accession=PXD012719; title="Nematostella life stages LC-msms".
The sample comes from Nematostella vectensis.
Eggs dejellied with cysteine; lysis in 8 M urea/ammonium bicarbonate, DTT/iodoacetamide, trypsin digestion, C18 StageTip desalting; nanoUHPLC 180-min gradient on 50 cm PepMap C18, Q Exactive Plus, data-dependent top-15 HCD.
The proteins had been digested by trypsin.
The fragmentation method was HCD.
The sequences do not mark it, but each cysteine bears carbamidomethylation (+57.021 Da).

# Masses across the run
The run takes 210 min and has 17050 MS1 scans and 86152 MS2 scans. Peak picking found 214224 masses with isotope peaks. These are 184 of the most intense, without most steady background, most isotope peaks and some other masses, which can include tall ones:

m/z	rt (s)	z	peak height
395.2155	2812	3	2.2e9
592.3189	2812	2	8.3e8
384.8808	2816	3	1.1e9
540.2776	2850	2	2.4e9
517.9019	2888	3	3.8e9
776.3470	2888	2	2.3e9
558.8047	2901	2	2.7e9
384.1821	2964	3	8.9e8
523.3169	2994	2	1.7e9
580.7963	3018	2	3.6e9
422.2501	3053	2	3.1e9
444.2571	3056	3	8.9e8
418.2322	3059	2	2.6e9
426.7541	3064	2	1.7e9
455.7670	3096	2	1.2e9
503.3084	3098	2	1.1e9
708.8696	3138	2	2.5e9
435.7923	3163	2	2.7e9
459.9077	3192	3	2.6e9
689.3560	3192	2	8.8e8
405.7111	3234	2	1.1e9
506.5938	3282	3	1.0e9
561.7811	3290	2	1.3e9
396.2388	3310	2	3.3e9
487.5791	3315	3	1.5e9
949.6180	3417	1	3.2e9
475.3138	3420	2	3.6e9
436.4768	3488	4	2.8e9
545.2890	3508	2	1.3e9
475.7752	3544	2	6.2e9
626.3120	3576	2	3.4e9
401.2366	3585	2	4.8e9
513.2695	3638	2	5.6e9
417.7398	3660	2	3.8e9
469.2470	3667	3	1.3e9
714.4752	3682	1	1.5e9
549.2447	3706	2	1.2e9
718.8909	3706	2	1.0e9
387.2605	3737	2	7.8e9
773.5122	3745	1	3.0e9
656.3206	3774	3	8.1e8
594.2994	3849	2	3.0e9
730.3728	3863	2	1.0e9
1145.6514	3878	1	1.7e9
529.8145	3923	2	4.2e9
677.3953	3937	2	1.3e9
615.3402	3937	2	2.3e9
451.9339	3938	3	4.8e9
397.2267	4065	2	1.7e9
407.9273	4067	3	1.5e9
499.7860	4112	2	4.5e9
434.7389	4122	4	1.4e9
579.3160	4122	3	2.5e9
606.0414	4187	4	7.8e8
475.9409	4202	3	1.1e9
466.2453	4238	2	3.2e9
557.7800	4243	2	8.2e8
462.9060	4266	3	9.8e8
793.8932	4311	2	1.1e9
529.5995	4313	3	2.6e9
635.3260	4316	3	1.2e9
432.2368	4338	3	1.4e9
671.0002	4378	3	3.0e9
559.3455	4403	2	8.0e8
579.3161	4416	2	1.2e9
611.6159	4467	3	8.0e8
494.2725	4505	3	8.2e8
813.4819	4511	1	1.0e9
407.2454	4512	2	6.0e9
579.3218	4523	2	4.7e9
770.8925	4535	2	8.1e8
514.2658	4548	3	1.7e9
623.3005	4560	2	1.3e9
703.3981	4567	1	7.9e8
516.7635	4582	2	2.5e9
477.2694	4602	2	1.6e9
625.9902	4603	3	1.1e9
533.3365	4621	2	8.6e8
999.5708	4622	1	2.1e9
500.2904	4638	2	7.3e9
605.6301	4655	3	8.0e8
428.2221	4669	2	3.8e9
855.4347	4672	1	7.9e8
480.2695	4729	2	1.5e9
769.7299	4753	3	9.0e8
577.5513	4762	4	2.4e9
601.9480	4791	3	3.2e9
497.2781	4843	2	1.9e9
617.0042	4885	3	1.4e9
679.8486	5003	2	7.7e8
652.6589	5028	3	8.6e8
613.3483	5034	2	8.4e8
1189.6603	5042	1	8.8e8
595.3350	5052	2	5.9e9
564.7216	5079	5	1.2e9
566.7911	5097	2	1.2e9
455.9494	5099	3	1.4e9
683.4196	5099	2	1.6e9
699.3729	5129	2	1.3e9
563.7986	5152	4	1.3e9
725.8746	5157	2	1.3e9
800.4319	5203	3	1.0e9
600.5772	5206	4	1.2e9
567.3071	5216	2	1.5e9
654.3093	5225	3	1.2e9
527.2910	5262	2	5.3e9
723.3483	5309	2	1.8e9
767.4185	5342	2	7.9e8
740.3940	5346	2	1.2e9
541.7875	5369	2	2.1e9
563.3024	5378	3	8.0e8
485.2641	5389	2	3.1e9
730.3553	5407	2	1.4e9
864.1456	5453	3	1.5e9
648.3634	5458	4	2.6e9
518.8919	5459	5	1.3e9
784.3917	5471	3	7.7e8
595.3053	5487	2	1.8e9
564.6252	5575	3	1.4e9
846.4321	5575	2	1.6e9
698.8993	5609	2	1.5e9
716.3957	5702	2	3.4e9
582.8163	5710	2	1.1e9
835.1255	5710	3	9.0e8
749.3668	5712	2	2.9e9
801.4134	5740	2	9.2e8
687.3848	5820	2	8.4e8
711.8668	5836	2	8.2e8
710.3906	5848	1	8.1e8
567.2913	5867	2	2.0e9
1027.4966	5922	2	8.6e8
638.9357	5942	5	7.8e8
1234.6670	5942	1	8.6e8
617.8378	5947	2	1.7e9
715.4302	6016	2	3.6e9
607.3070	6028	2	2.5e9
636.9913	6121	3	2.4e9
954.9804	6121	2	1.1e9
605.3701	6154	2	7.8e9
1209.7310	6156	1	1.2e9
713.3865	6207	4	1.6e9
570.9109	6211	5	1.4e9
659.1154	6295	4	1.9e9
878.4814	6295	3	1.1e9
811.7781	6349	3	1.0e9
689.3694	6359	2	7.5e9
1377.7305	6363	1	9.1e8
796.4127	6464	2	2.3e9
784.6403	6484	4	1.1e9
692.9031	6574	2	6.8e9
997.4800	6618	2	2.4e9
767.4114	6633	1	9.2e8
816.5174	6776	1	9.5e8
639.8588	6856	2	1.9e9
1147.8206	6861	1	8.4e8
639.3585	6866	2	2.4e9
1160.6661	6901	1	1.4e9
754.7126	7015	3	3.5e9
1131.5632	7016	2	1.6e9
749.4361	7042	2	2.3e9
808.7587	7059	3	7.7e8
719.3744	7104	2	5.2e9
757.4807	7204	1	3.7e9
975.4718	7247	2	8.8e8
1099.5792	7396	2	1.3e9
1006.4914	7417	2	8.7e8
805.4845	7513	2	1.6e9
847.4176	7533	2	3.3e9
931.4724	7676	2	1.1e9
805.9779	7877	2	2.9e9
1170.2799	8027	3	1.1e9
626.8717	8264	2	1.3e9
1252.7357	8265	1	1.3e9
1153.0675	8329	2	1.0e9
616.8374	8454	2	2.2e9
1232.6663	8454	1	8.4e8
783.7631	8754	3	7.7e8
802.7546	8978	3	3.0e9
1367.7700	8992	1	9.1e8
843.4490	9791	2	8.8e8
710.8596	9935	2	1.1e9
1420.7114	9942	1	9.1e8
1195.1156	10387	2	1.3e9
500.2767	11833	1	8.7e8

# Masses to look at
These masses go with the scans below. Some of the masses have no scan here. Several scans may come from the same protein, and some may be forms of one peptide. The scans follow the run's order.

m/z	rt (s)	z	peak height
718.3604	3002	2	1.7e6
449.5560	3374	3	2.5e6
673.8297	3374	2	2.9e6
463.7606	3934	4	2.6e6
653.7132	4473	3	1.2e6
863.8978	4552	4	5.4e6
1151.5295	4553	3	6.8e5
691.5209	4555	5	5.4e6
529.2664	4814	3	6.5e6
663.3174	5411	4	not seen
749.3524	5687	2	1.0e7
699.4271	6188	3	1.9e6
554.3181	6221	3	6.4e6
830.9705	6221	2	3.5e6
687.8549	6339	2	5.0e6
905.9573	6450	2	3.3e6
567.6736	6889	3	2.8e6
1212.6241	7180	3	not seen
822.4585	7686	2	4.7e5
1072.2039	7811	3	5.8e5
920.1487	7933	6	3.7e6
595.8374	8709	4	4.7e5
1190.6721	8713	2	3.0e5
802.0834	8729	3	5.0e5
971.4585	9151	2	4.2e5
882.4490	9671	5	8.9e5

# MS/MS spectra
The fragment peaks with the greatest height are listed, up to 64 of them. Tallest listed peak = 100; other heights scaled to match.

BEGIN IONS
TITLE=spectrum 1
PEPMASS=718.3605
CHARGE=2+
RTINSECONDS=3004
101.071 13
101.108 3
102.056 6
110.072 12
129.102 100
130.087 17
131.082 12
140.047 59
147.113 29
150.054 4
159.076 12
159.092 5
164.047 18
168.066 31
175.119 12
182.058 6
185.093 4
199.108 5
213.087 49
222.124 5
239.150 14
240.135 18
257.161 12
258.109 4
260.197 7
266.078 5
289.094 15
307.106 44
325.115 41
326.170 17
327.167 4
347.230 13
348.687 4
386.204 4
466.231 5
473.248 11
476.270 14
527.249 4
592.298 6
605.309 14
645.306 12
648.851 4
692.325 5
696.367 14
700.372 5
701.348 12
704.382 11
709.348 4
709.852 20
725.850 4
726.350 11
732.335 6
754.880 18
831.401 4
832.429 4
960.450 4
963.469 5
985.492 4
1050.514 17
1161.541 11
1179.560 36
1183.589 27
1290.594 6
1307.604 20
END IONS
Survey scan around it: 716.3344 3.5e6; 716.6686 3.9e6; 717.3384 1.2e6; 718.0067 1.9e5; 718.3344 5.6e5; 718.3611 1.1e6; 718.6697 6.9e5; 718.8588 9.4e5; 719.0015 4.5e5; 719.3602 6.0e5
Fragment assignments:
| m/z | ion |
|---|---|
| 147.113 | y1+ |
| 260.197 | y2+ |
| 347.230 | y3+ |
| 476.270 | y4+ |
| 605.309 | y5+ |
| 704.382 | y6+ |
| 1050.514 | y9+ |
| 1179.560 | y10+ |
| 1307.604 | y11+ |
| 257.161 | b2+ |
| 386.204 | b3+ |
| 732.335 | b6+ |
| 831.401 | b7+ |
| 960.450 | b8+ |
| 645.306 | b11++ |
| 129.102 | y1-H2O+ |
| 130.087 | y1-NH3+ |
| 1161.541 | y10-H2O+ |
| 1290.594 | y11-NH3+ |
| 239.150 | b2-H2O+ |
| 240.135 | b2-NH3+ |
| 101.108 | a1+ |
| 709.348 | precursor-H2O++ |
| 709.852 | precursor-NH3++ |
| 101.071 | Q immonium |
| 102.056 | E immonium |
Match: KQESMQVEESLK
P(correct): 99%
Other contenders: none
Source protein: GMP synthase (glutamine-hydrolyzing) (NEMVEDRAFT_v1g191624, A7SNA7)

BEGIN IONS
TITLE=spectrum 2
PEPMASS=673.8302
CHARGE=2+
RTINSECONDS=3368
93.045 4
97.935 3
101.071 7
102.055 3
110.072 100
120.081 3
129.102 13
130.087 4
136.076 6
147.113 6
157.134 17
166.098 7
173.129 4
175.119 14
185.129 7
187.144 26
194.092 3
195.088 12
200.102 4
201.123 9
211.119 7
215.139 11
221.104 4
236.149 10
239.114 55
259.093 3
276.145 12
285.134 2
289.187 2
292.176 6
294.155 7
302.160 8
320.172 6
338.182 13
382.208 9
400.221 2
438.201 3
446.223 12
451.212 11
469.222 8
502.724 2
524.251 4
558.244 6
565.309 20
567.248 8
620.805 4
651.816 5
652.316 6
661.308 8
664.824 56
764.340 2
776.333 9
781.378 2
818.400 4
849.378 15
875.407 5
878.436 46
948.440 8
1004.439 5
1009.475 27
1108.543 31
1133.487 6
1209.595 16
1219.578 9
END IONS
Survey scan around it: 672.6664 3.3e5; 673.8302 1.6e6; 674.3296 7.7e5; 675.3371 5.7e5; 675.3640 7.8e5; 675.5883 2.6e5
Fragment assignments:
| m/z | ion |
|---|---|
| 175.119 | y1+ |
| 565.309 | y4+ |
| 781.378 | y6+ |
| 878.436 | y7+ |
| 1108.543 | y9+ |
| 1209.595 | y10+ |
| 239.114 | b2+ |
| 338.182 | b3+ |
| 469.222 | b4+ |
| 1009.475 | b9+ |
| 221.104 | b2-H2O+ |
| 320.172 | b3-H2O+ |
| 451.212 | b4-H2O+ |
| 764.340 | b7-H2O+ |
| 211.119 | a2+ |
| 664.824 | precursor-H2O++ |
| 173.129 | TV-CO internal |
| 201.123 | TV internal |
| 110.072 | H immonium |
| 136.076 | Y immonium |
Match: HTVMPTDINYR
P(correct): 99%
Other contenders: none
Source protein: S-methyl-5'-thioadenosine phosphorylase (v1g214799, A7SN31)

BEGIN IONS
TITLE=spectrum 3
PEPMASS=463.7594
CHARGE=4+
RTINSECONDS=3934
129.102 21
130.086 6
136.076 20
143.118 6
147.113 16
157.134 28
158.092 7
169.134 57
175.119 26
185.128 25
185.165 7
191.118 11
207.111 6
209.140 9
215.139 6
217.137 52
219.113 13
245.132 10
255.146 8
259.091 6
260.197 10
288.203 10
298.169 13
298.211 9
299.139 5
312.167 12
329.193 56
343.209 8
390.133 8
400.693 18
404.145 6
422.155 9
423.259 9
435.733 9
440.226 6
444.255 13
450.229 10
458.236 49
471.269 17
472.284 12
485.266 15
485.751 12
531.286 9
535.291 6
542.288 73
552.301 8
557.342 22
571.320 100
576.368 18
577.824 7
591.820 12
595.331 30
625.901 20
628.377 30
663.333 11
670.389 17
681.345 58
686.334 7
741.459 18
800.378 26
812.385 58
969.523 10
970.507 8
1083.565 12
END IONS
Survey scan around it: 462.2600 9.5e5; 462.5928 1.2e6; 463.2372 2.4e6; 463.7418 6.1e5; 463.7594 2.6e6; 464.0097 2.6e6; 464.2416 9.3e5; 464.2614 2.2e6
Fragment assignments:
| m/z | ion |
|---|---|
| 175.119 | y1+ |
| 329.193 | y3+ |
| 458.236 | y4+ |
| 571.320 | y5+ |
| 670.389 | y6+ |
| 435.733 | b9++ |
| 969.523 | b10+ |
| 485.266 | b10++ |
| 1083.565 | b11+ |
| 542.288 | b11++ |
| 591.820 | b12++ |
| 158.092 | y1-NH3+ |
| 255.146 | y2-NH3+ |
| 312.167 | y3-NH3+ |
| 440.226 | y4-H2O+ |
| 143.118 | a2+ |
Match: LGIPHHASGVNVVIEGPR
P(correct): 90%
Other contenders: none
Source protein: S-methyl-5'-thioadenosine phosphorylase (v1g214799, A7SN31)
Another precursor seems to contribute: IMEEYLK/2 at m/z 463.24, with y1+ 147.113, b2+ 245.132, y2+ 260.197, y3+ 423.259, y4+ 552.301, y5+ 681.345, y6+ 812.385

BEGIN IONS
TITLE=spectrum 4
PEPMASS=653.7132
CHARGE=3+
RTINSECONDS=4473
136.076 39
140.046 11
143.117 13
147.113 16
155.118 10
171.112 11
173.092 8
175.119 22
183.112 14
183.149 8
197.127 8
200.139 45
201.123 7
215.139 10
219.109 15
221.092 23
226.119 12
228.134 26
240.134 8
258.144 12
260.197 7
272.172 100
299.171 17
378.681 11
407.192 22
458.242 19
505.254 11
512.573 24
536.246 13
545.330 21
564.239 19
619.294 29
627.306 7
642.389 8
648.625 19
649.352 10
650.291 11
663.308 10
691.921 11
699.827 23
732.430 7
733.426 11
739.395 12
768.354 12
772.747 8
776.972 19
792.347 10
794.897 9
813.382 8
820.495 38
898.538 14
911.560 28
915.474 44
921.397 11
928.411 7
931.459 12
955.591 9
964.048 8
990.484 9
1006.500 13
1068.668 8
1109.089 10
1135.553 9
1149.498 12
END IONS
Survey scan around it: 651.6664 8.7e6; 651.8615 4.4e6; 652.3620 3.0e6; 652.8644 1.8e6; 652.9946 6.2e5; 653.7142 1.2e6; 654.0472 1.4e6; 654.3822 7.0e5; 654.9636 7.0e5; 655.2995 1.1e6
Fragment assignments:
| m/z | ion |
|---|---|
| 147.113 | y1+ |
| 955.591 | y9+ |
| 1068.668 | y10+ |
| 642.389 | y12++ |
| 691.921 | y13++ |
| 776.972 | y15++ |
| 820.495 | y16++ |
| 898.538 | y18++ |
| 221.092 | b2+ |
| 407.192 | b4+ |
| 200.139 | y2-H2O+ |
| 201.123 | y2-NH3+ |
| 240.134 | SGL-H2O internal |
| 258.144 | SGL internal |
| 136.076 | Y immonium |
Match: YGVSGLVNTLSSKPKPLAK
P(correct): 99%
Other contenders: none
Source protein: WH1 domain-containing protein (NEMVEDRAFT_v1g202473, A7RUT8)

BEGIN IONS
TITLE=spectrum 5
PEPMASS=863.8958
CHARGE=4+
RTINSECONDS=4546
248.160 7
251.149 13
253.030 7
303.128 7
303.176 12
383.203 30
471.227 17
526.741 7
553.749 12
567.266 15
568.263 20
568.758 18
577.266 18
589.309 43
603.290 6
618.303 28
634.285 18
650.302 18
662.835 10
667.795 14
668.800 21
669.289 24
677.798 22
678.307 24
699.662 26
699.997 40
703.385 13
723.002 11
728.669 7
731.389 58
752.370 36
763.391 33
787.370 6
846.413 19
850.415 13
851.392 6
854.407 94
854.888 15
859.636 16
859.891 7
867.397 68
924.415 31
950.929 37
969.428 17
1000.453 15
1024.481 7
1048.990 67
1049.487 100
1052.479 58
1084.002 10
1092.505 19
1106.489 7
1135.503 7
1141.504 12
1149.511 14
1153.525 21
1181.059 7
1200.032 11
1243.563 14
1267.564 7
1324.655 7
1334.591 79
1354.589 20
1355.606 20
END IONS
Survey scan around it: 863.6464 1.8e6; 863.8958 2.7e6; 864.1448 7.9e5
Fragment assignments:
| m/z | ion |
|---|---|
| 248.160 | y2+ |
| 854.407 | y7+ |
| 969.428 | y8+ |
| 1106.489 | y9+ |
| 553.749 | y9++ |
| 1334.591 | y11+ |
| 667.795 | y11++ |
| 950.929 | y16++ |
| 1000.453 | y17++ |
| 1048.990 | y18++ |
| 699.662 | y18+++ |
| 1092.505 | y19++ |
| 728.669 | y19+++ |
| 1149.511 | y20++ |
| 1200.032 | y21++ |
| 589.309 | b5+ |
| 752.370 | b6+ |
| 867.397 | b7+ |
| 924.415 | b8+ |
| 1052.479 | b9+ |
| 526.741 | b9++ |
| 1153.525 | b10+ |
| 577.266 | b10++ |
| 1267.564 | b11+ |
| 634.285 | b11++ |
| 1354.589 | b12+ |
| 677.798 | b12++ |
| 1084.002 | y19-NH3++ |
| 1135.503 | b10-H2O+ |
| 568.263 | b10-H2O++ |
| 568.758 | b10-NH3++ |
| 668.800 | b12-H2O++ |
| 669.289 | b12-NH3++ |
| 1024.481 | a9+ |
| 251.149 | HI internal |
| 303.128 | TNS internal |
| 650.302 | PVGVCH internal |
| 699.997 | y18+++ M+1 |
| 1049.487 | y18++ M+1 |
Match: RPSTFYDGQTNSPVGVCHIPMHDPYCSVTK via the M+2 peak
P(correct): 99%
Other contenders: none
Source protein: S-methyl-5'-thioadenosine phosphorylase (v1g214799, A7SN31)

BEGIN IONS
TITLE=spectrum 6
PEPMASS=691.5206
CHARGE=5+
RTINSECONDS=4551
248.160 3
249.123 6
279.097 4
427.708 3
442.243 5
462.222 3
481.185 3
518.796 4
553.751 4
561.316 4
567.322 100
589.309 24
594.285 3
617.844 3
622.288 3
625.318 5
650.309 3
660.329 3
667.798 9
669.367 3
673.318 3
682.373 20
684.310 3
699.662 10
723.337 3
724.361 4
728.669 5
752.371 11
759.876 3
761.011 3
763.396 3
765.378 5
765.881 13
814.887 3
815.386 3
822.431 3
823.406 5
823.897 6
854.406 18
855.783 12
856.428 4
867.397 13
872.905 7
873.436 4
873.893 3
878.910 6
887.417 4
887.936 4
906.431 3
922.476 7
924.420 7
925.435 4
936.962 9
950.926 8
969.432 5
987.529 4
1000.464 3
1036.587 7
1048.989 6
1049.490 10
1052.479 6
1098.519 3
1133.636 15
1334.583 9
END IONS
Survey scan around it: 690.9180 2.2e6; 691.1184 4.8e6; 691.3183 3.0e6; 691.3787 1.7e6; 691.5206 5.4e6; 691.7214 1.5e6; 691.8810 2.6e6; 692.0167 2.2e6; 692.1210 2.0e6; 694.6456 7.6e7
Fragment assignments:
| m/z | ion |
|---|---|
| 248.160 | y2+ |
| 594.285 | y5+ |
| 854.406 | y7+ |
| 427.708 | y7++ |
| 969.432 | y8+ |
| 553.751 | y9++ |
| 1334.583 | y11+ |
| 667.798 | y11++ |
| 950.926 | y16++ |
| 1000.464 | y17++ |
| 1048.989 | y18++ |
| 699.662 | y18+++ |
| 728.669 | y19+++ |
| 442.243 | b4+ |
| 589.309 | b5+ |
| 752.371 | b6+ |
| 867.397 | b7+ |
| 924.420 | b8+ |
| 1052.479 | b9+ |
| 1098.519 | b20-H2O++ |
| 561.316 | a5+ |
| 481.185 | PMHD internal |
| 650.309 | PVGVCH internal |
| 1049.490 | y18++ M+1 |
Match: RPSTFYDGQTNSPVGVCHIPMHDPYCSVTK via the M+3 peak
P(correct): 95%
Other contenders: none
Source protein: S-methyl-5'-thioadenosine phosphorylase (v1g214799, A7SN31)

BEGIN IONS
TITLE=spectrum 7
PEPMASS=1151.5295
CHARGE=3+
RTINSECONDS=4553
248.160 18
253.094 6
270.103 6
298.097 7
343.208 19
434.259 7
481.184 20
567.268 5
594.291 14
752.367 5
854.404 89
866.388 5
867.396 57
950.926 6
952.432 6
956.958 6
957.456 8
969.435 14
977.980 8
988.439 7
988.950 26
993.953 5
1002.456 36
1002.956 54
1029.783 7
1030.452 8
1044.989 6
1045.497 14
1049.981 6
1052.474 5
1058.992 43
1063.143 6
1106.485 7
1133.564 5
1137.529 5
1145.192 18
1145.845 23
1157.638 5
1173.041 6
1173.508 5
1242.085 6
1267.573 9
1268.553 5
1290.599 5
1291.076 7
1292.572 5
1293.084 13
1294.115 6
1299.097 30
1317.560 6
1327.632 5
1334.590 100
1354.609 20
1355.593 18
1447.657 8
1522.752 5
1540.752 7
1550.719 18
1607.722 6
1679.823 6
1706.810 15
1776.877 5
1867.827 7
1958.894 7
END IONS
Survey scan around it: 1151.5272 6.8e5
Fragment assignments:
| m/z | ion |
|---|---|
| 248.160 | y2+ |
| 434.259 | y4+ |
| 594.291 | y5+ |
| 854.404 | y7+ |
| 969.435 | y8+ |
| 1106.485 | y9+ |
| 1334.590 | y11+ |
| 1447.657 | y12+ |
| 950.926 | y16++ |
| 1292.572 | y23++ |
| 752.367 | b6+ |
| 867.396 | b7+ |
| 1052.474 | b9+ |
| 1267.573 | b11+ |
| 1354.609 | b12+ |
| 1550.719 | b14+ |
| 1607.722 | b15+ |
| 1706.810 | b16+ |
| 1002.456 | b18++ |
| 1058.992 | b19++ |
| 1173.041 | b21++ |
| 1299.097 | b23++ |
| 1317.560 | y11-NH3+ |
| 993.953 | b18-NH3++ |
| 1049.981 | b19-H2O++ |
| 1145.192 | precursor-NH3+++ |
| 253.094 | HD internal |
| 270.103 | CH-CO internal |
| 298.097 | CH internal |
| 481.184 | PMHD internal |
| 1002.956 | b18++ M+1 |
| 1293.084 | y23++ M+1 |
Match: RPSTFYDGQTNSPVGVCHIPMHDPYCSVTK via the M+2 peak
P(correct): 99%
Other contenders: none
Source protein: S-methyl-5'-thioadenosine phosphorylase (v1g214799, A7SN31)

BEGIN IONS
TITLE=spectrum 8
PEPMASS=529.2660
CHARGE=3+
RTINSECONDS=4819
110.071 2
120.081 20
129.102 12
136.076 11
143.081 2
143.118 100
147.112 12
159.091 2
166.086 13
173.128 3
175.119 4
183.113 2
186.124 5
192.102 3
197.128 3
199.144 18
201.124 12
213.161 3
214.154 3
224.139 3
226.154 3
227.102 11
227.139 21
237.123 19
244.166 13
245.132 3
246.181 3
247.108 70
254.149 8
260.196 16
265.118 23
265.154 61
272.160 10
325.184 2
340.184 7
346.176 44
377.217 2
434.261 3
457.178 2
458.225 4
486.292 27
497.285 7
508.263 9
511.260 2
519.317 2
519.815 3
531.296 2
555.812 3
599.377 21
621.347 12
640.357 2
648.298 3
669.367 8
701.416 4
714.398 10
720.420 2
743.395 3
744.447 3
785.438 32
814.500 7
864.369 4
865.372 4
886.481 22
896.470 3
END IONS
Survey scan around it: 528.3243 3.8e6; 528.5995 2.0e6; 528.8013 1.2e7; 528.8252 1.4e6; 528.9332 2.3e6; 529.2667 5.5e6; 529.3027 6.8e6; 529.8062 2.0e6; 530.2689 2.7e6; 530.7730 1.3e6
Fragment assignments:
| m/z | ion |
|---|---|
| 147.112 | y1+ |
| 246.181 | y2+ |
| 377.217 | y3+ |
| 508.263 | y4+ |
| 621.347 | y5+ |
| 720.420 | y6+ |
| 648.298 | b5+ |
| 864.369 | b7+ |
| 129.102 | y1-H2O+ |
| 120.081 | F immonium |
| 865.372 | b7+ M+1 |
Match: KFQEDSEVLMMVK via the M+2 peak
P(correct): 90%
Other contenders: none
Source protein: Protein CutA homolog (NEMVEDRAFT_v1g247162, A7SSM1)

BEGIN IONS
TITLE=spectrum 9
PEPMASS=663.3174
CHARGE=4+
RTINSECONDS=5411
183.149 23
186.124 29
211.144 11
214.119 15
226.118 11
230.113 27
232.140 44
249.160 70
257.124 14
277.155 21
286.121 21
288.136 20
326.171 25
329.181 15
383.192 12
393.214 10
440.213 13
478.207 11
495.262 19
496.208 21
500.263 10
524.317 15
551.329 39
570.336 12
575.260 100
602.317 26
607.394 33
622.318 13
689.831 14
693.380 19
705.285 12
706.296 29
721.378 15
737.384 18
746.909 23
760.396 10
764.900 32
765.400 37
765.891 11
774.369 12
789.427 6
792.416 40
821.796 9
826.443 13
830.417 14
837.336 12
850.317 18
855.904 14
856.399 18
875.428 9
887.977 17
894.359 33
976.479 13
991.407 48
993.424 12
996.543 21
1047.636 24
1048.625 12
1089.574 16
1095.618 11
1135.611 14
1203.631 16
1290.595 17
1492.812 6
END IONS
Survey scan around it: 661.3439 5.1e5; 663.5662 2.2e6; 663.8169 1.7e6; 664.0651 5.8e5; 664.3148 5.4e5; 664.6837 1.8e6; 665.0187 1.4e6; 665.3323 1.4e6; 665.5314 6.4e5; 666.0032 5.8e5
Fragment assignments:
| m/z | ion |
|---|---|
| 232.140 | y2+ |
| 478.207 | y4+ |
| 575.260 | y5+ |
| 288.136 | y5++ |
| 706.296 | y6+ |
| 837.336 | y7+ |
| 894.359 | y8+ |
| 991.407 | y9+ |
| 496.208 | y9++ |
| 622.318 | b5+ |
| 721.378 | b6+ |
| 792.416 | b7+ |
| 1089.574 | b10+ |
| 1203.631 | b12+ |
| 602.317 | b12++ |
| 764.900 | b15++ |
| 830.417 | b16++ |
| 693.380 | a6+ |
| 214.119 | VGG internal |
| 286.121 | MPG internal |
| 326.171 | PID internal |
| 383.192 | GPID internal |
| 765.400 | b15++ M+1 |
Match: IFSHHVAPTVGGPIDMPGMMPMDGR
P(correct): 99%
Other contenders: none
Source protein: Pre-mRNA polyadenylation factor Fip1 domain-containing protein (NEMVEDRAFT_v1g215008, A7SNL6)

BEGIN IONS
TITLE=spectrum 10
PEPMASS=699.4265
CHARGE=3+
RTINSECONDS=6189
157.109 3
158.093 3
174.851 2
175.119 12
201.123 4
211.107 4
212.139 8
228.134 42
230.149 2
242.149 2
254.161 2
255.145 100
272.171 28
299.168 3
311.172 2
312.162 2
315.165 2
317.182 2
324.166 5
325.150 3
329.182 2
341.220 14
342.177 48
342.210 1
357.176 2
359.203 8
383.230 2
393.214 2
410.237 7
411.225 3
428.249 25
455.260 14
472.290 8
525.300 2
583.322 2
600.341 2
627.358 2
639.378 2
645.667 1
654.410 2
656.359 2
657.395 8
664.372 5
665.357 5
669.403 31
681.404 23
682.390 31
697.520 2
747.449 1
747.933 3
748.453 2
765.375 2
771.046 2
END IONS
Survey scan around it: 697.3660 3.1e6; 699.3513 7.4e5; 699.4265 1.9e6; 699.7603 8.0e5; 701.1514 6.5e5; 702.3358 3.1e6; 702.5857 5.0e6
Fragment assignments: no assignments
Match: not identified

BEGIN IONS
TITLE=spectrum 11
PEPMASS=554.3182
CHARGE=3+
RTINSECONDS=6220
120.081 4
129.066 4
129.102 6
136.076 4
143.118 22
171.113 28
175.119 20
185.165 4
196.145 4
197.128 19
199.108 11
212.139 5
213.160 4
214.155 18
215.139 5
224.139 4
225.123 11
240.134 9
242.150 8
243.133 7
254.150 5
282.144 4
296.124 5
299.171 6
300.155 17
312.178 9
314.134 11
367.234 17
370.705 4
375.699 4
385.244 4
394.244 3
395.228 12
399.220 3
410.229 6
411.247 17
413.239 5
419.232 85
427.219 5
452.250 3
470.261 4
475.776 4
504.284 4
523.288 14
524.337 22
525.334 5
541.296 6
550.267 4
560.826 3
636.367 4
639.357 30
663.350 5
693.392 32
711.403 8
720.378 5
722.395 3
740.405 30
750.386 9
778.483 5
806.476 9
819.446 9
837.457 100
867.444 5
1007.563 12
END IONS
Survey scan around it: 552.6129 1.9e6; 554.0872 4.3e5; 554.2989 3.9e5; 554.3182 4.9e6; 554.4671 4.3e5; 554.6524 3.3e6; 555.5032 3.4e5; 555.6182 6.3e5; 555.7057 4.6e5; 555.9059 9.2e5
Fragment assignments:
| m/z | ion |
|---|---|
| 175.119 | y1+ |
| 312.178 | y2+ |
| 411.247 | y3+ |
| 639.357 | y5+ |
| 740.405 | y6+ |
| 370.705 | y6++ |
| 837.457 | y7+ |
| 419.232 | y7++ |
| 475.776 | y8++ |
| 1007.563 | y9+ |
| 504.284 | y9++ |
| 560.826 | y10++ |
| 242.150 | b2+ |
| 299.171 | b3+ |
| 541.296 | b5+ |
| 711.403 | b7+ |
| 722.395 | y6-H2O+ |
| 819.446 | y7-H2O+ |
| 410.229 | y7-H2O++ |
| 224.139 | b2-H2O+ |
| 225.123 | b2-NH3+ |
| 282.144 | b3-NH3+ |
| 394.244 | b4-H2O+ |
| 395.228 | b4-NH3+ |
| 523.288 | b5-H2O+ |
| 636.367 | b6-H2O+ |
| 693.392 | b7-H2O+ |
| 806.476 | b8-H2O+ |
| 214.155 | a2+ |
| 143.118 | LG-CO internal |
| 171.113 | LG internal |
| 185.165 | IV-CO internal |
| 199.108 | PT internal |
| 213.160 | IV internal |
| 215.139 | LE-CO internal |
| 243.133 | LE internal |
| 296.124 | PTD-H2O internal |
| 300.155 | GLE internal |
| 314.134 | PTD internal |
| 413.239 | LGLE internal |
| 427.219 | LPTD internal |
| 663.350 | PTDIVH internal |
Match: QLGLELGLPTDIVHR
P(correct): 99%
Other contenders: none
Source protein: GMP synthase (glutamine-hydrolyzing) (NEMVEDRAFT_v1g191624, A7SNA7)

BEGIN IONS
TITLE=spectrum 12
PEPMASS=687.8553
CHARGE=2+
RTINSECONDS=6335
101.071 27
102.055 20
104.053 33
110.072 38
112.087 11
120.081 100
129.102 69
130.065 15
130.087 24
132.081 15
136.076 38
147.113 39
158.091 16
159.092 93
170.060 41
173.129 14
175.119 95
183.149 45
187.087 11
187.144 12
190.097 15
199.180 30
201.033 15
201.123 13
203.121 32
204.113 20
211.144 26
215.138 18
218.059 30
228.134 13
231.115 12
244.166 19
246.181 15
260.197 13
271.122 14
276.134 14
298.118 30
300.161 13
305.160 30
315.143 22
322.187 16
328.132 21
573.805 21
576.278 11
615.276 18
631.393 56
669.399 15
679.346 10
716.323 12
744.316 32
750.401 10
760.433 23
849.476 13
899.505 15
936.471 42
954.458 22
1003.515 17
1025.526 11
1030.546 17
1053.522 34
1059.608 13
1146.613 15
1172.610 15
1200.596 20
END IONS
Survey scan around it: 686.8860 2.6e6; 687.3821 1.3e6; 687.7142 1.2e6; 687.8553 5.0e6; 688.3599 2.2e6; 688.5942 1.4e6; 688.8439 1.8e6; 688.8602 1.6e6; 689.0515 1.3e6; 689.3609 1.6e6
Fragment assignments: no assignments
Match: not identified

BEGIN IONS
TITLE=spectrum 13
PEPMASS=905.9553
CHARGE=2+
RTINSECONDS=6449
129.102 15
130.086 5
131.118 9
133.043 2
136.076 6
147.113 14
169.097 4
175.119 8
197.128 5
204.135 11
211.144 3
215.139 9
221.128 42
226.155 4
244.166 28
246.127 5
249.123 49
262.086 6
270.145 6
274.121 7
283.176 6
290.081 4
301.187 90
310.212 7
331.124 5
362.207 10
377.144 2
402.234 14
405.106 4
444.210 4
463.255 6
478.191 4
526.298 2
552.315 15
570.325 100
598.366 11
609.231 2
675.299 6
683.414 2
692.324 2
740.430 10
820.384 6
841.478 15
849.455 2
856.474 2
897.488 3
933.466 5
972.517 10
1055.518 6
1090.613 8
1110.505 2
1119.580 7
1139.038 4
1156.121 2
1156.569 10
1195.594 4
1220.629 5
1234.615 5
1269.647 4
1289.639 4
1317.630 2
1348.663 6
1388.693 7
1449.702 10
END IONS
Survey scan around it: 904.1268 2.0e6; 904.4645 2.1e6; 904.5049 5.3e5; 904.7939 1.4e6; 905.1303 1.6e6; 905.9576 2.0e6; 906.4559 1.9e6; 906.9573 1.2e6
Fragment assignments:
| m/z | ion |
|---|---|
| 147.113 | y1+ |
| 204.135 | y2+ |
| 301.187 | y3+ |
| 402.234 | y4+ |
| 570.325 | y6+ |
| 683.414 | y7+ |
| 740.430 | y8+ |
| 841.478 | y9+ |
| 972.517 | y10+ |
| 1119.580 | y11+ |
| 1234.615 | y12+ |
| 1348.663 | y13+ |
| 1449.702 | y14+ |
| 249.123 | b2+ |
| 362.207 | b3+ |
| 463.255 | b4+ |
| 692.324 | b6+ |
| 129.102 | y1-H2O+ |
| 130.086 | y1-NH3+ |
| 283.176 | y3-H2O+ |
| 552.315 | y6-H2O+ |
| 675.299 | b6-NH3+ |
| 221.128 | a2+ |
| 169.097 | PA internal |
| 197.128 | IT-H2O internal |
| 211.144 | IP internal |
| 215.139 | IT internal |
| 270.145 | PAT internal |
| 331.124 | TND internal |
| 377.144 | NDF internal |
| 444.210 | ITND internal |
| 478.191 | TNDF internal |
Match: TFITNDFMTGIPATPGK
P(correct): 99%
Other contenders: none
Source protein: GMP synthase (glutamine-hydrolyzing) (NEMVEDRAFT_v1g191624, A7SNA7)

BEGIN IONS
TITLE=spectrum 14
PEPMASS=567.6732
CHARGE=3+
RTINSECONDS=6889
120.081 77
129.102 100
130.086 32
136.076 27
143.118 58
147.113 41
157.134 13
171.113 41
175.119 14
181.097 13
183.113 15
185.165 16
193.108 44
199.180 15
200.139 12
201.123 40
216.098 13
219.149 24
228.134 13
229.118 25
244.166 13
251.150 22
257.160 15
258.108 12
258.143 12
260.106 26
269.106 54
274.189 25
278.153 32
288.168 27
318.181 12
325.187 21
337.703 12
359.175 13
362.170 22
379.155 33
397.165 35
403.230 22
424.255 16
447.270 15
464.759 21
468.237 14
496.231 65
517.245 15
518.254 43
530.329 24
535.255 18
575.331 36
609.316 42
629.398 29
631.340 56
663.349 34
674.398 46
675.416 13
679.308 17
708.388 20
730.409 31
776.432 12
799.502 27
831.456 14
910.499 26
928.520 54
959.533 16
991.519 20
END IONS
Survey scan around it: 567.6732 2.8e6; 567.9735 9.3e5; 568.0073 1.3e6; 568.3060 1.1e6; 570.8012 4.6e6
Fragment assignments:
| m/z | ion |
|---|---|
| 147.113 | y1+ |
| 530.329 | y5+ |
| 629.398 | y6+ |
| 799.502 | y8+ |
| 251.150 | b2+ |
| 447.270 | b4+ |
| 575.331 | b5+ |
| 288.168 | b5++ |
| 674.398 | b6+ |
| 337.703 | b6++ |
| 959.533 | b9+ |
| 129.102 | y1-H2O+ |
| 130.086 | y1-NH3+ |
| 257.160 | y2-H2O+ |
| 258.143 | y2-NH3+ |
| 325.187 | PVQ internal |
| 424.255 | PVQV internal |
Match: HIPVQVVEGIVAAIQK
P(correct): 99%
Other contenders: none
Source protein: GMP synthase (glutamine-hydrolyzing) (NEMVEDRAFT_v1g191624, A7SNA7)

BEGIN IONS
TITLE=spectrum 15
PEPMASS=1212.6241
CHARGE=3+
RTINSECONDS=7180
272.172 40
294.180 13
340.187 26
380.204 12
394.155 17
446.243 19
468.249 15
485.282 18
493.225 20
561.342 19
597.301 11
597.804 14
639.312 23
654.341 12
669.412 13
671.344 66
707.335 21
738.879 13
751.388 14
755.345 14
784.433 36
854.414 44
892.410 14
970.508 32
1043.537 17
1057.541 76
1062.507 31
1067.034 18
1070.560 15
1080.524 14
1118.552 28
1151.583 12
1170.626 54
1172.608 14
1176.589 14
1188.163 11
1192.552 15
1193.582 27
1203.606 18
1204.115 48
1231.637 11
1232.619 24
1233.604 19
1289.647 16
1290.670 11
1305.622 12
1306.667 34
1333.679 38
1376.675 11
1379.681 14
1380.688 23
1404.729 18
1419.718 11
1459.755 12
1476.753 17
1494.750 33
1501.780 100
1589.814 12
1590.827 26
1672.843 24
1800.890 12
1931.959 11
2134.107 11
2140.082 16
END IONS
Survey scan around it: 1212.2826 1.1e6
Fragment assignments:
| m/z | ion |
|---|---|
| 272.172 | y2+ |
| 485.282 | y4+ |
| 671.344 | y6+ |
| 784.433 | y7+ |
| 970.508 | y8+ |
| 1057.541 | y9+ |
| 1170.626 | y10+ |
| 1333.679 | y11+ |
| 1404.729 | y12+ |
| 1501.780 | y13+ |
| 751.388 | y13++ |
| 1672.843 | y15+ |
| 1800.890 | y16+ |
| 2140.082 | y19+ |
| 1070.560 | y19++ |
| 380.204 | b3+ |
| 755.345 | b6+ |
| 854.414 | b7+ |
| 1080.524 | b9+ |
| 1193.582 | b10+ |
| 597.301 | b10++ |
| 1306.667 | b11+ |
| 1494.750 | b13+ |
| 1067.034 | b19++ |
| 1232.619 | b22++ |
| 468.249 | y4-NH3+ |
| 1062.507 | b9-H2O+ |
| 1289.647 | b11-NH3+ |
| 1376.675 | b12-NH3+ |
| 1476.753 | b13-H2O+ |
| 738.879 | b13-H2O++ |
| 340.187 | PEI internal |
| 639.312 | PIEQGN internal |
| 597.804 | b10++ M+1 |
Match: KNHPYDVPEIISTPIEQGNPAYLSWIGENVPR via the M+2 peak
P(correct): 99%
Other contenders: none
Source protein: Protein CutA homolog (NEMVEDRAFT_v1g247162, A7SSM1)

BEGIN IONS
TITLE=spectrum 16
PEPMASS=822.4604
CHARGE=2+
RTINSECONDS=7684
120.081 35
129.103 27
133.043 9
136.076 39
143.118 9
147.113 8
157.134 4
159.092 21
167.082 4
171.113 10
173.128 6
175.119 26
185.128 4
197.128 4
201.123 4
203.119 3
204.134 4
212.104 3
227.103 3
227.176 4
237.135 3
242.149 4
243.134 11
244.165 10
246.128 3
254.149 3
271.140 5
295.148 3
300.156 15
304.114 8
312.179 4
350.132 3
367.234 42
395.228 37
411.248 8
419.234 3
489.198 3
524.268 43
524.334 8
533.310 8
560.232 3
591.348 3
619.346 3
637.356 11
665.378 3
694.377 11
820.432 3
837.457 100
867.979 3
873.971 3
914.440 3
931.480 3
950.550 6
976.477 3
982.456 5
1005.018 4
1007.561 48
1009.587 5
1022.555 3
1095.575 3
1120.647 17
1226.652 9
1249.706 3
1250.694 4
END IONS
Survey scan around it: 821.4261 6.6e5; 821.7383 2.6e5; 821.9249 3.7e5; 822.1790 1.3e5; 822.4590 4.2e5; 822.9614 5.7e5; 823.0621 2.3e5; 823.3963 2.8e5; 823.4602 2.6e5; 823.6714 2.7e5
Against scan 11, this peptide measures about 17.03 Da lighter. Shared peaks include that scan's y1+, y2+, y3+, y7+, y7++ and y9+. Moved by the same mass: scan 11's b5+ to 524.268, b7+ to 694.377.
Fragment assignments:
| m/z | ion |
|---|---|
| 175.119 | y1+ |
| 312.179 | y2+ |
| 411.248 | y3+ |
| 524.334 | y4+ |
| 837.457 | y7+ |
| 419.234 | y7++ |
| 950.550 | y8+ |
| 1007.561 | y9+ |
| 1120.647 | y10+ |
| 1249.706 | y11+ |
| 395.228 | b4+ |
| 524.268 | b5+ |
| 637.356 | b6+ |
| 694.377 | b7+ |
| 295.148 | y2-NH3+ |
| 820.432 | y7-NH3+ |
| 619.346 | b6-H2O+ |
| 197.128 | a2+ |
| 254.149 | a3+ |
| 367.234 | a4+ |
| 143.118 | LG-CO internal |
| 171.113 | LG internal |
| 237.135 | VH internal |
| 243.134 | LE internal |
| 300.156 | GLE internal |
Match: (pyro)-QLGLELGLPTDIVHR
P(correct): 99%
Other contenders: none
Source protein: GMP synthase (glutamine-hydrolyzing) (NEMVEDRAFT_v1g191624, A7SNA7)

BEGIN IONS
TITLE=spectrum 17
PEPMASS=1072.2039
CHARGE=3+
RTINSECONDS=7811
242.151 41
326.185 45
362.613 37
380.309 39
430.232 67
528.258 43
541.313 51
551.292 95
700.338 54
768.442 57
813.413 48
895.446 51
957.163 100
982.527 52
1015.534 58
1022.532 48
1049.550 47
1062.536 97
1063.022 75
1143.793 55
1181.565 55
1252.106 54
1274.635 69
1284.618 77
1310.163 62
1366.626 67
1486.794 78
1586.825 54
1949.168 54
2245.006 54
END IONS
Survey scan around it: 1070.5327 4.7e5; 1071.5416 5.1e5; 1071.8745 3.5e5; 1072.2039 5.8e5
Fragment assignments: no assignments
Match: not identified

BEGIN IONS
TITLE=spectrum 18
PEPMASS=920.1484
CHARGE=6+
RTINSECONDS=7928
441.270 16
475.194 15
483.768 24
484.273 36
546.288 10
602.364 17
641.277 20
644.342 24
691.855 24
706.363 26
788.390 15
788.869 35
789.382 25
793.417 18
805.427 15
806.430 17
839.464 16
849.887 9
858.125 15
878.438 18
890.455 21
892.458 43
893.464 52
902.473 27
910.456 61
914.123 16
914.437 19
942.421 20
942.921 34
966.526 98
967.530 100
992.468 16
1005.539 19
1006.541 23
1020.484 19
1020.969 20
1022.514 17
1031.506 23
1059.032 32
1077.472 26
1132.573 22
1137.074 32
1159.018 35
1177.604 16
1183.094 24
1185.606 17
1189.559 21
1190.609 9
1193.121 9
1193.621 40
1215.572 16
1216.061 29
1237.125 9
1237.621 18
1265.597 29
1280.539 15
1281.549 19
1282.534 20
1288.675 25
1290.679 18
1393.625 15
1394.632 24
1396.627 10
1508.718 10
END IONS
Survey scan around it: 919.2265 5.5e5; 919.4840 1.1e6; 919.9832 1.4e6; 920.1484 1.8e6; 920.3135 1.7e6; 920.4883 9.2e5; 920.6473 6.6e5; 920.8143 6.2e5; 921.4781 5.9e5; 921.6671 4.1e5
Fragment assignments: no assignments
Match: not identified

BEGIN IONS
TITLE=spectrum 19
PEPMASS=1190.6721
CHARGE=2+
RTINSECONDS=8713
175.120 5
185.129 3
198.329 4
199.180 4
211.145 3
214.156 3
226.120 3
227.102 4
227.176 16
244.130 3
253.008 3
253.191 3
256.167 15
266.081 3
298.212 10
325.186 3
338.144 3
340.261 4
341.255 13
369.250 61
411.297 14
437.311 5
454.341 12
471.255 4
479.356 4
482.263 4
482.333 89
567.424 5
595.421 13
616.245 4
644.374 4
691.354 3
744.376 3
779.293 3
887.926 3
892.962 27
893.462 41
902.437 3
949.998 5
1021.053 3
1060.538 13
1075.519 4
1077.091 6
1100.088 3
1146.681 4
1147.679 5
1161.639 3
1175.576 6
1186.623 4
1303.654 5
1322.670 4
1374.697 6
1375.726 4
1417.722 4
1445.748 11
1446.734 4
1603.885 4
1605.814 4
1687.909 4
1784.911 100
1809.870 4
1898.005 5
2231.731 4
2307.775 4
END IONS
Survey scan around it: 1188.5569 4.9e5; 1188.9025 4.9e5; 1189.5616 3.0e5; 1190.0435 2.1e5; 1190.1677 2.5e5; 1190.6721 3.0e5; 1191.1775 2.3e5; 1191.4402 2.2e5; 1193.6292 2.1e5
Fragment assignments:
| m/z | ion |
|---|---|
| 175.120 | y1+ |
| 644.374 | y5+ |
| 1060.538 | y8+ |
| 1175.576 | y9+ |
| 1303.654 | y10+ |
| 1374.697 | y11+ |
| 1445.748 | y12+ |
| 1784.911 | y15+ |
| 892.962 | y15++ |
| 1898.005 | y16+ |
| 1077.091 | y19++ |
| 227.176 | b2+ |
| 340.261 | b3+ |
| 411.297 | b4+ |
| 482.333 | b5+ |
| 595.421 | b6+ |
| 199.180 | a2+ |
| 454.341 | a5+ |
| 567.424 | a6+ |
| 185.129 | IA internal |
| 211.145 | IP internal |
| 227.102 | PE internal |
| 244.130 | KD internal |
| 256.167 | IAA internal |
| 298.212 | LIA internal |
| 369.250 | LIAA internal |
| 482.263 | PEIAA internal |
| 893.462 | y15++ M+1 |
Match: ILIAAIPEIAAKDWTEIINER via the M+1 peak
P(correct): 99%
Other contenders: none
Source protein: S-methyl-5'-thioadenosine phosphorylase (v1g214799, A7SN31)

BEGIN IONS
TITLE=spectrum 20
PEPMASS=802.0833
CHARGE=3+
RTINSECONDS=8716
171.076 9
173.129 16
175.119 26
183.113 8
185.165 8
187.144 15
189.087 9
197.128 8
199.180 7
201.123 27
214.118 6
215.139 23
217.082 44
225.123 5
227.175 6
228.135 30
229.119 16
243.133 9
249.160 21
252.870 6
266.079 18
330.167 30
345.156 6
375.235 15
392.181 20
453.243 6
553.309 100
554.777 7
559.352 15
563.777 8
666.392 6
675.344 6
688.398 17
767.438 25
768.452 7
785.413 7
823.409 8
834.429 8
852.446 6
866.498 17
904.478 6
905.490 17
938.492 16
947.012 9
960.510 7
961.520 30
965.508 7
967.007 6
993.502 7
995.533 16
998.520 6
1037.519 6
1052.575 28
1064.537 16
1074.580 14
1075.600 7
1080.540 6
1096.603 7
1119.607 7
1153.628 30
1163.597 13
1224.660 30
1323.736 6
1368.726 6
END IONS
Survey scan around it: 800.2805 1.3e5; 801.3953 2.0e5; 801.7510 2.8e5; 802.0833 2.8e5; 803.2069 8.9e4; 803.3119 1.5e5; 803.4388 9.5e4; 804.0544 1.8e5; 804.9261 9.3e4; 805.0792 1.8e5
Fragment assignments: no assignments
Match: not identified

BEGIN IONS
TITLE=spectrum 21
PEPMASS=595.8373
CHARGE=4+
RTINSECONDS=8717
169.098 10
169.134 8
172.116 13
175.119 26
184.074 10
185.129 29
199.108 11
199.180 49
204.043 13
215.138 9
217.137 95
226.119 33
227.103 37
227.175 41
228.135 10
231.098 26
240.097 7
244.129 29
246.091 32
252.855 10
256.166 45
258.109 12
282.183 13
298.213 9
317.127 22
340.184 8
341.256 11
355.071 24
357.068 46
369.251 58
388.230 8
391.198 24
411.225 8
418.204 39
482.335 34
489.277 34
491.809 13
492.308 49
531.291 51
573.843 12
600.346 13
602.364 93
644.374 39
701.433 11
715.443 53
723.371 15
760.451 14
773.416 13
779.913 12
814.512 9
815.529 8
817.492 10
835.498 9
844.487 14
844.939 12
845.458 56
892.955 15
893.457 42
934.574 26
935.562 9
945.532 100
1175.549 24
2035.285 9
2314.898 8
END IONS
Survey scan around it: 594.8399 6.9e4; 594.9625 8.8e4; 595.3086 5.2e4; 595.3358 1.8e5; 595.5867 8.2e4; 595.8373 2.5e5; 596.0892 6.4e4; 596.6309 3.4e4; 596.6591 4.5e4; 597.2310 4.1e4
Fragment assignments:
| m/z | ion |
|---|---|
| 175.119 | y1+ |
| 418.204 | y3+ |
| 531.291 | y4+ |
| 644.374 | y5+ |
| 773.416 | y6+ |
| 1175.549 | y9+ |
| 723.371 | y12++ |
| 779.913 | y13++ |
| 892.955 | y15++ |
| 227.175 | b2+ |
| 482.335 | b5+ |
| 199.180 | a2+ |
| 256.166 | IAA internal |
| 282.183 | AIP internal |
| 298.213 | LIA internal |
| 340.184 | IPE internal |
| 369.251 | LIAA internal |
| 411.225 | AIPE internal |
| 893.457 | y15++ M+1 |
Match: ILIAAIPEIAAKDWTEIINER via the M+1 peak
P(correct): 99%
Other contenders: none
Source protein: S-methyl-5'-thioadenosine phosphorylase (v1g214799, A7SN31)

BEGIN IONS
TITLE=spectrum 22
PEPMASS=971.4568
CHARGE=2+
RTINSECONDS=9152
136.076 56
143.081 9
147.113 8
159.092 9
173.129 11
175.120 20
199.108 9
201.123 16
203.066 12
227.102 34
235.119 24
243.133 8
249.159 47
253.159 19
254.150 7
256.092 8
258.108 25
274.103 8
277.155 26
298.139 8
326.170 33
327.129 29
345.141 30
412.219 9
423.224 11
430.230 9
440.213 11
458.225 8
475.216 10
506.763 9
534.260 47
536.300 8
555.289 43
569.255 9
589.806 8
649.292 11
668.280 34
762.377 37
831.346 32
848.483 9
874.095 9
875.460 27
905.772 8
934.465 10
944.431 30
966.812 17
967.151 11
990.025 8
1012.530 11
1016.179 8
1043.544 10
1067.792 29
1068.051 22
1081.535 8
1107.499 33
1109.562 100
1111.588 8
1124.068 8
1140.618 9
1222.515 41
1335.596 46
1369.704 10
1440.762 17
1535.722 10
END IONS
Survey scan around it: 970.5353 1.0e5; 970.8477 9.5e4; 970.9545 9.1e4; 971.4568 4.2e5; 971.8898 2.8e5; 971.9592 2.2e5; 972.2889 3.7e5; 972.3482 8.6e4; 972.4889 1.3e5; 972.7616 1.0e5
Fragment assignments:
| m/z | ion |
|---|---|
| 175.120 | y1+ |
| 668.280 | y5+ |
| 831.346 | y6+ |
| 944.431 | y7+ |
| 1107.499 | y8+ |
| 1222.515 | y9+ |
| 1335.596 | y10+ |
| 1535.722 | y12+ |
| 277.155 | b2+ |
| 475.216 | b4-H2O+ |
| 249.159 | a2+ |
| 136.076 | Y immonium |
Match: YLESLLDYLYGFCER via the M+1 peak
P(correct): 99%
Other contenders: none
Source protein: Splicing factor 3A subunit 3 (NEMVEDRAFT_v1g142815, A7T279)

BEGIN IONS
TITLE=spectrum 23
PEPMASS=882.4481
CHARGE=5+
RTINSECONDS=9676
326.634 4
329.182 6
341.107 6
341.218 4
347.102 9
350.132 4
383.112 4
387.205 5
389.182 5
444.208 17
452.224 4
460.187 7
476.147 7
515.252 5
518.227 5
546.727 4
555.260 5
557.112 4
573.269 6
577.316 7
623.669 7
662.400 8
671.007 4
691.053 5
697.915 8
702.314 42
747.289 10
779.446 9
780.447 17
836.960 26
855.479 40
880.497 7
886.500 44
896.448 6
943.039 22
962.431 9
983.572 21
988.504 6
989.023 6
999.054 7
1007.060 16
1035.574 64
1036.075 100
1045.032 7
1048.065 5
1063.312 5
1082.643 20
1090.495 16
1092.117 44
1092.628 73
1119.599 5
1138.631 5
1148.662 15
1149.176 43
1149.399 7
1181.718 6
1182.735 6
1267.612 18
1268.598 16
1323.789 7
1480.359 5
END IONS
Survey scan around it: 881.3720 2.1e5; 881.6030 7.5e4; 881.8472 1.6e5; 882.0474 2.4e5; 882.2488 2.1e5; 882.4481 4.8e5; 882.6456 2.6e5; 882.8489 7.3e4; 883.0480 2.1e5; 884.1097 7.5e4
Fragment assignments:
| m/z | ion |
|---|---|
| 855.479 | y7+ |
| 983.572 | y8+ |
| 1082.643 | y9+ |
| 1181.718 | y10+ |
| 1323.789 | y12+ |
| 662.400 | y12++ |
| 697.915 | y13++ |
| 779.446 | y14++ |
| 836.960 | y15++ |
| 886.500 | y16++ |
| 943.039 | y17++ |
| 1007.060 | y18++ |
| 1035.574 | y19++ |
| 1092.117 | y20++ |
| 1148.662 | y21++ |
| 387.205 | b3+ |
| 573.269 | b5+ |
| 702.314 | b6+ |
| 962.431 | b8+ |
| 1090.495 | b9+ |
| 555.260 | b5-H2O+ |
| 329.182 | TNI internal |
| 341.218 | NII internal |
| 347.102 | CGE internal |
| 350.132 | DYA internal |
| 389.182 | PYQ internal |
| 444.208 | DTNI internal |
| 460.187 | LCGE internal |
| 476.147 | CGEE internal |
| 518.227 | EPYQ internal |
| 747.289 | PYQEND internal |
| 1036.075 | y19++ M+1 |
| 1092.628 | y20++ M+1 |
Match: ILCGEEPYQENDFADTNIILGQIVDYAAAVVKPHSLFVR via the M+3 peak
P(correct): 40%
Other contenders: ILCGEEPYQEN(deam)DFADTNIILGQIVDYAAAVVKPHSLFVR via the M+2 peak (30%); ILCGEEPYQENDFADTN(deam)IILGQIVDYAAAVVKPHSLFVR via the M+2 peak (25%)
Source protein: GMP synthase (glutamine-hydrolyzing) (NEMVEDRAFT_v1g191624, A7SNA7)

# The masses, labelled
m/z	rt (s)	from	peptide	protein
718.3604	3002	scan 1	KQESMQVEESLK	GMP synthase (glutamine-hydrolyzing) (A7SNA7)
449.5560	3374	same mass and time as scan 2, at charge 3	HTVMPTDINYR	v1g214799
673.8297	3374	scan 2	HTVMPTDINYR	v1g214799
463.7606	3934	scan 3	LGIPHHASGVNVVIEGPR	v1g214799
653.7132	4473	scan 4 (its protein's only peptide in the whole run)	YGVSGLVNTLSSKPKPLAK	WH1 domain-containing protein (A7RUT8) (rests on one peptide)
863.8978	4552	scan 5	RPSTFYDGQTNSPVGVCHIPMHDPYCSVTK via the M+2 peak	v1g214799
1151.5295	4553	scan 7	RPSTFYDGQTNSPVGVCHIPMHDPYCSVTK via the M+2 peak	v1g214799
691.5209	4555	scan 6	RPSTFYDGQTNSPVGVCHIPMHDPYCSVTK via the M+3 peak	v1g214799
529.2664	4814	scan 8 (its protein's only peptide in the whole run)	KFQEDSEVLMMVK via the M+2 peak	Protein CutA homolog (A7SSM1) (rests on one peptide)
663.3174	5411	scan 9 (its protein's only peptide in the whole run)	IFSHHVAPTVGGPIDMPGMMPMDGR	Pre-mRNA polyadenylation factor Fip1 domain-containing protein (A7SNL6) (rests on one peptide)
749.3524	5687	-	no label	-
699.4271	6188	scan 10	no label	-
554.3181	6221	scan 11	QLGLELGLPTDIVHR	GMP synthase (glutamine-hydrolyzing) (A7SNA7)
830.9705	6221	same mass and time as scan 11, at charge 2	QLGLELGLPTDIVHR	GMP synthase (glutamine-hydrolyzing) (A7SNA7)
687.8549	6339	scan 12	no label	-
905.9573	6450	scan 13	TFITNDFMTGIPATPGK	GMP synthase (glutamine-hydrolyzing) (A7SNA7)
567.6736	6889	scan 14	HIPVQVVEGIVAAIQK	GMP synthase (glutamine-hydrolyzing) (A7SNA7)
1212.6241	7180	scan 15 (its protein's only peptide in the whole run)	KNHPYDVPEIISTPIEQGNPAYLSWIGENVPR via the M+2 peak	Protein CutA homolog (A7SSM1) (rests on one peptide)
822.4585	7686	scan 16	(pyro)-QLGLELGLPTDIVHR	GMP synthase (glutamine-hydrolyzing) (A7SNA7)
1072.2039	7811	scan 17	no label	-
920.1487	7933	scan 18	no label	-
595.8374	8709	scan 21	ILIAAIPEIAAKDWTEIINER via the M+1 peak	v1g214799
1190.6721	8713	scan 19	ILIAAIPEIAAKDWTEIINER via the M+1 peak	v1g214799
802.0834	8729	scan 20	no label	-
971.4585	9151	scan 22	YLESLLDYLYGFCER via the M+1 peak	Splicing factor 3A subunit 3 (A7T279)
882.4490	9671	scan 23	ILCGEEPYQENDFADTNIILGQIVDYAAAVVKPHSLFVR via the M+3 peak (uncertain)	GMP synthase (glutamine-hydrolyzing) (A7SNA7)

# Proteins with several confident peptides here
- Scans 1, 11, 13, 14, 16 and 23: 5 peptides of GMP synthase (glutamine-hydrolyzing) (NEMVEDRAFT_v1g191624, A7SNA7). These scans cover residues 285-296, 429-443, 455-493 and 647-679 of its 701 residues.
- Scans 2, 3, 5, 6, 7, 19 and 21: 4 peptides of S-methyl-5'-thioadenosine phosphorylase (v1g214799, A7SN31). These scans cover residues 61-71, 116-145, 155-172 and 246-266 of its 298 residues.
- Scans 8 and 15: 2 peptides of Protein CutA homolog (NEMVEDRAFT_v1g247162, A7SSM1). These scans cover residues 54-66 and 81-112 of its 112 residues.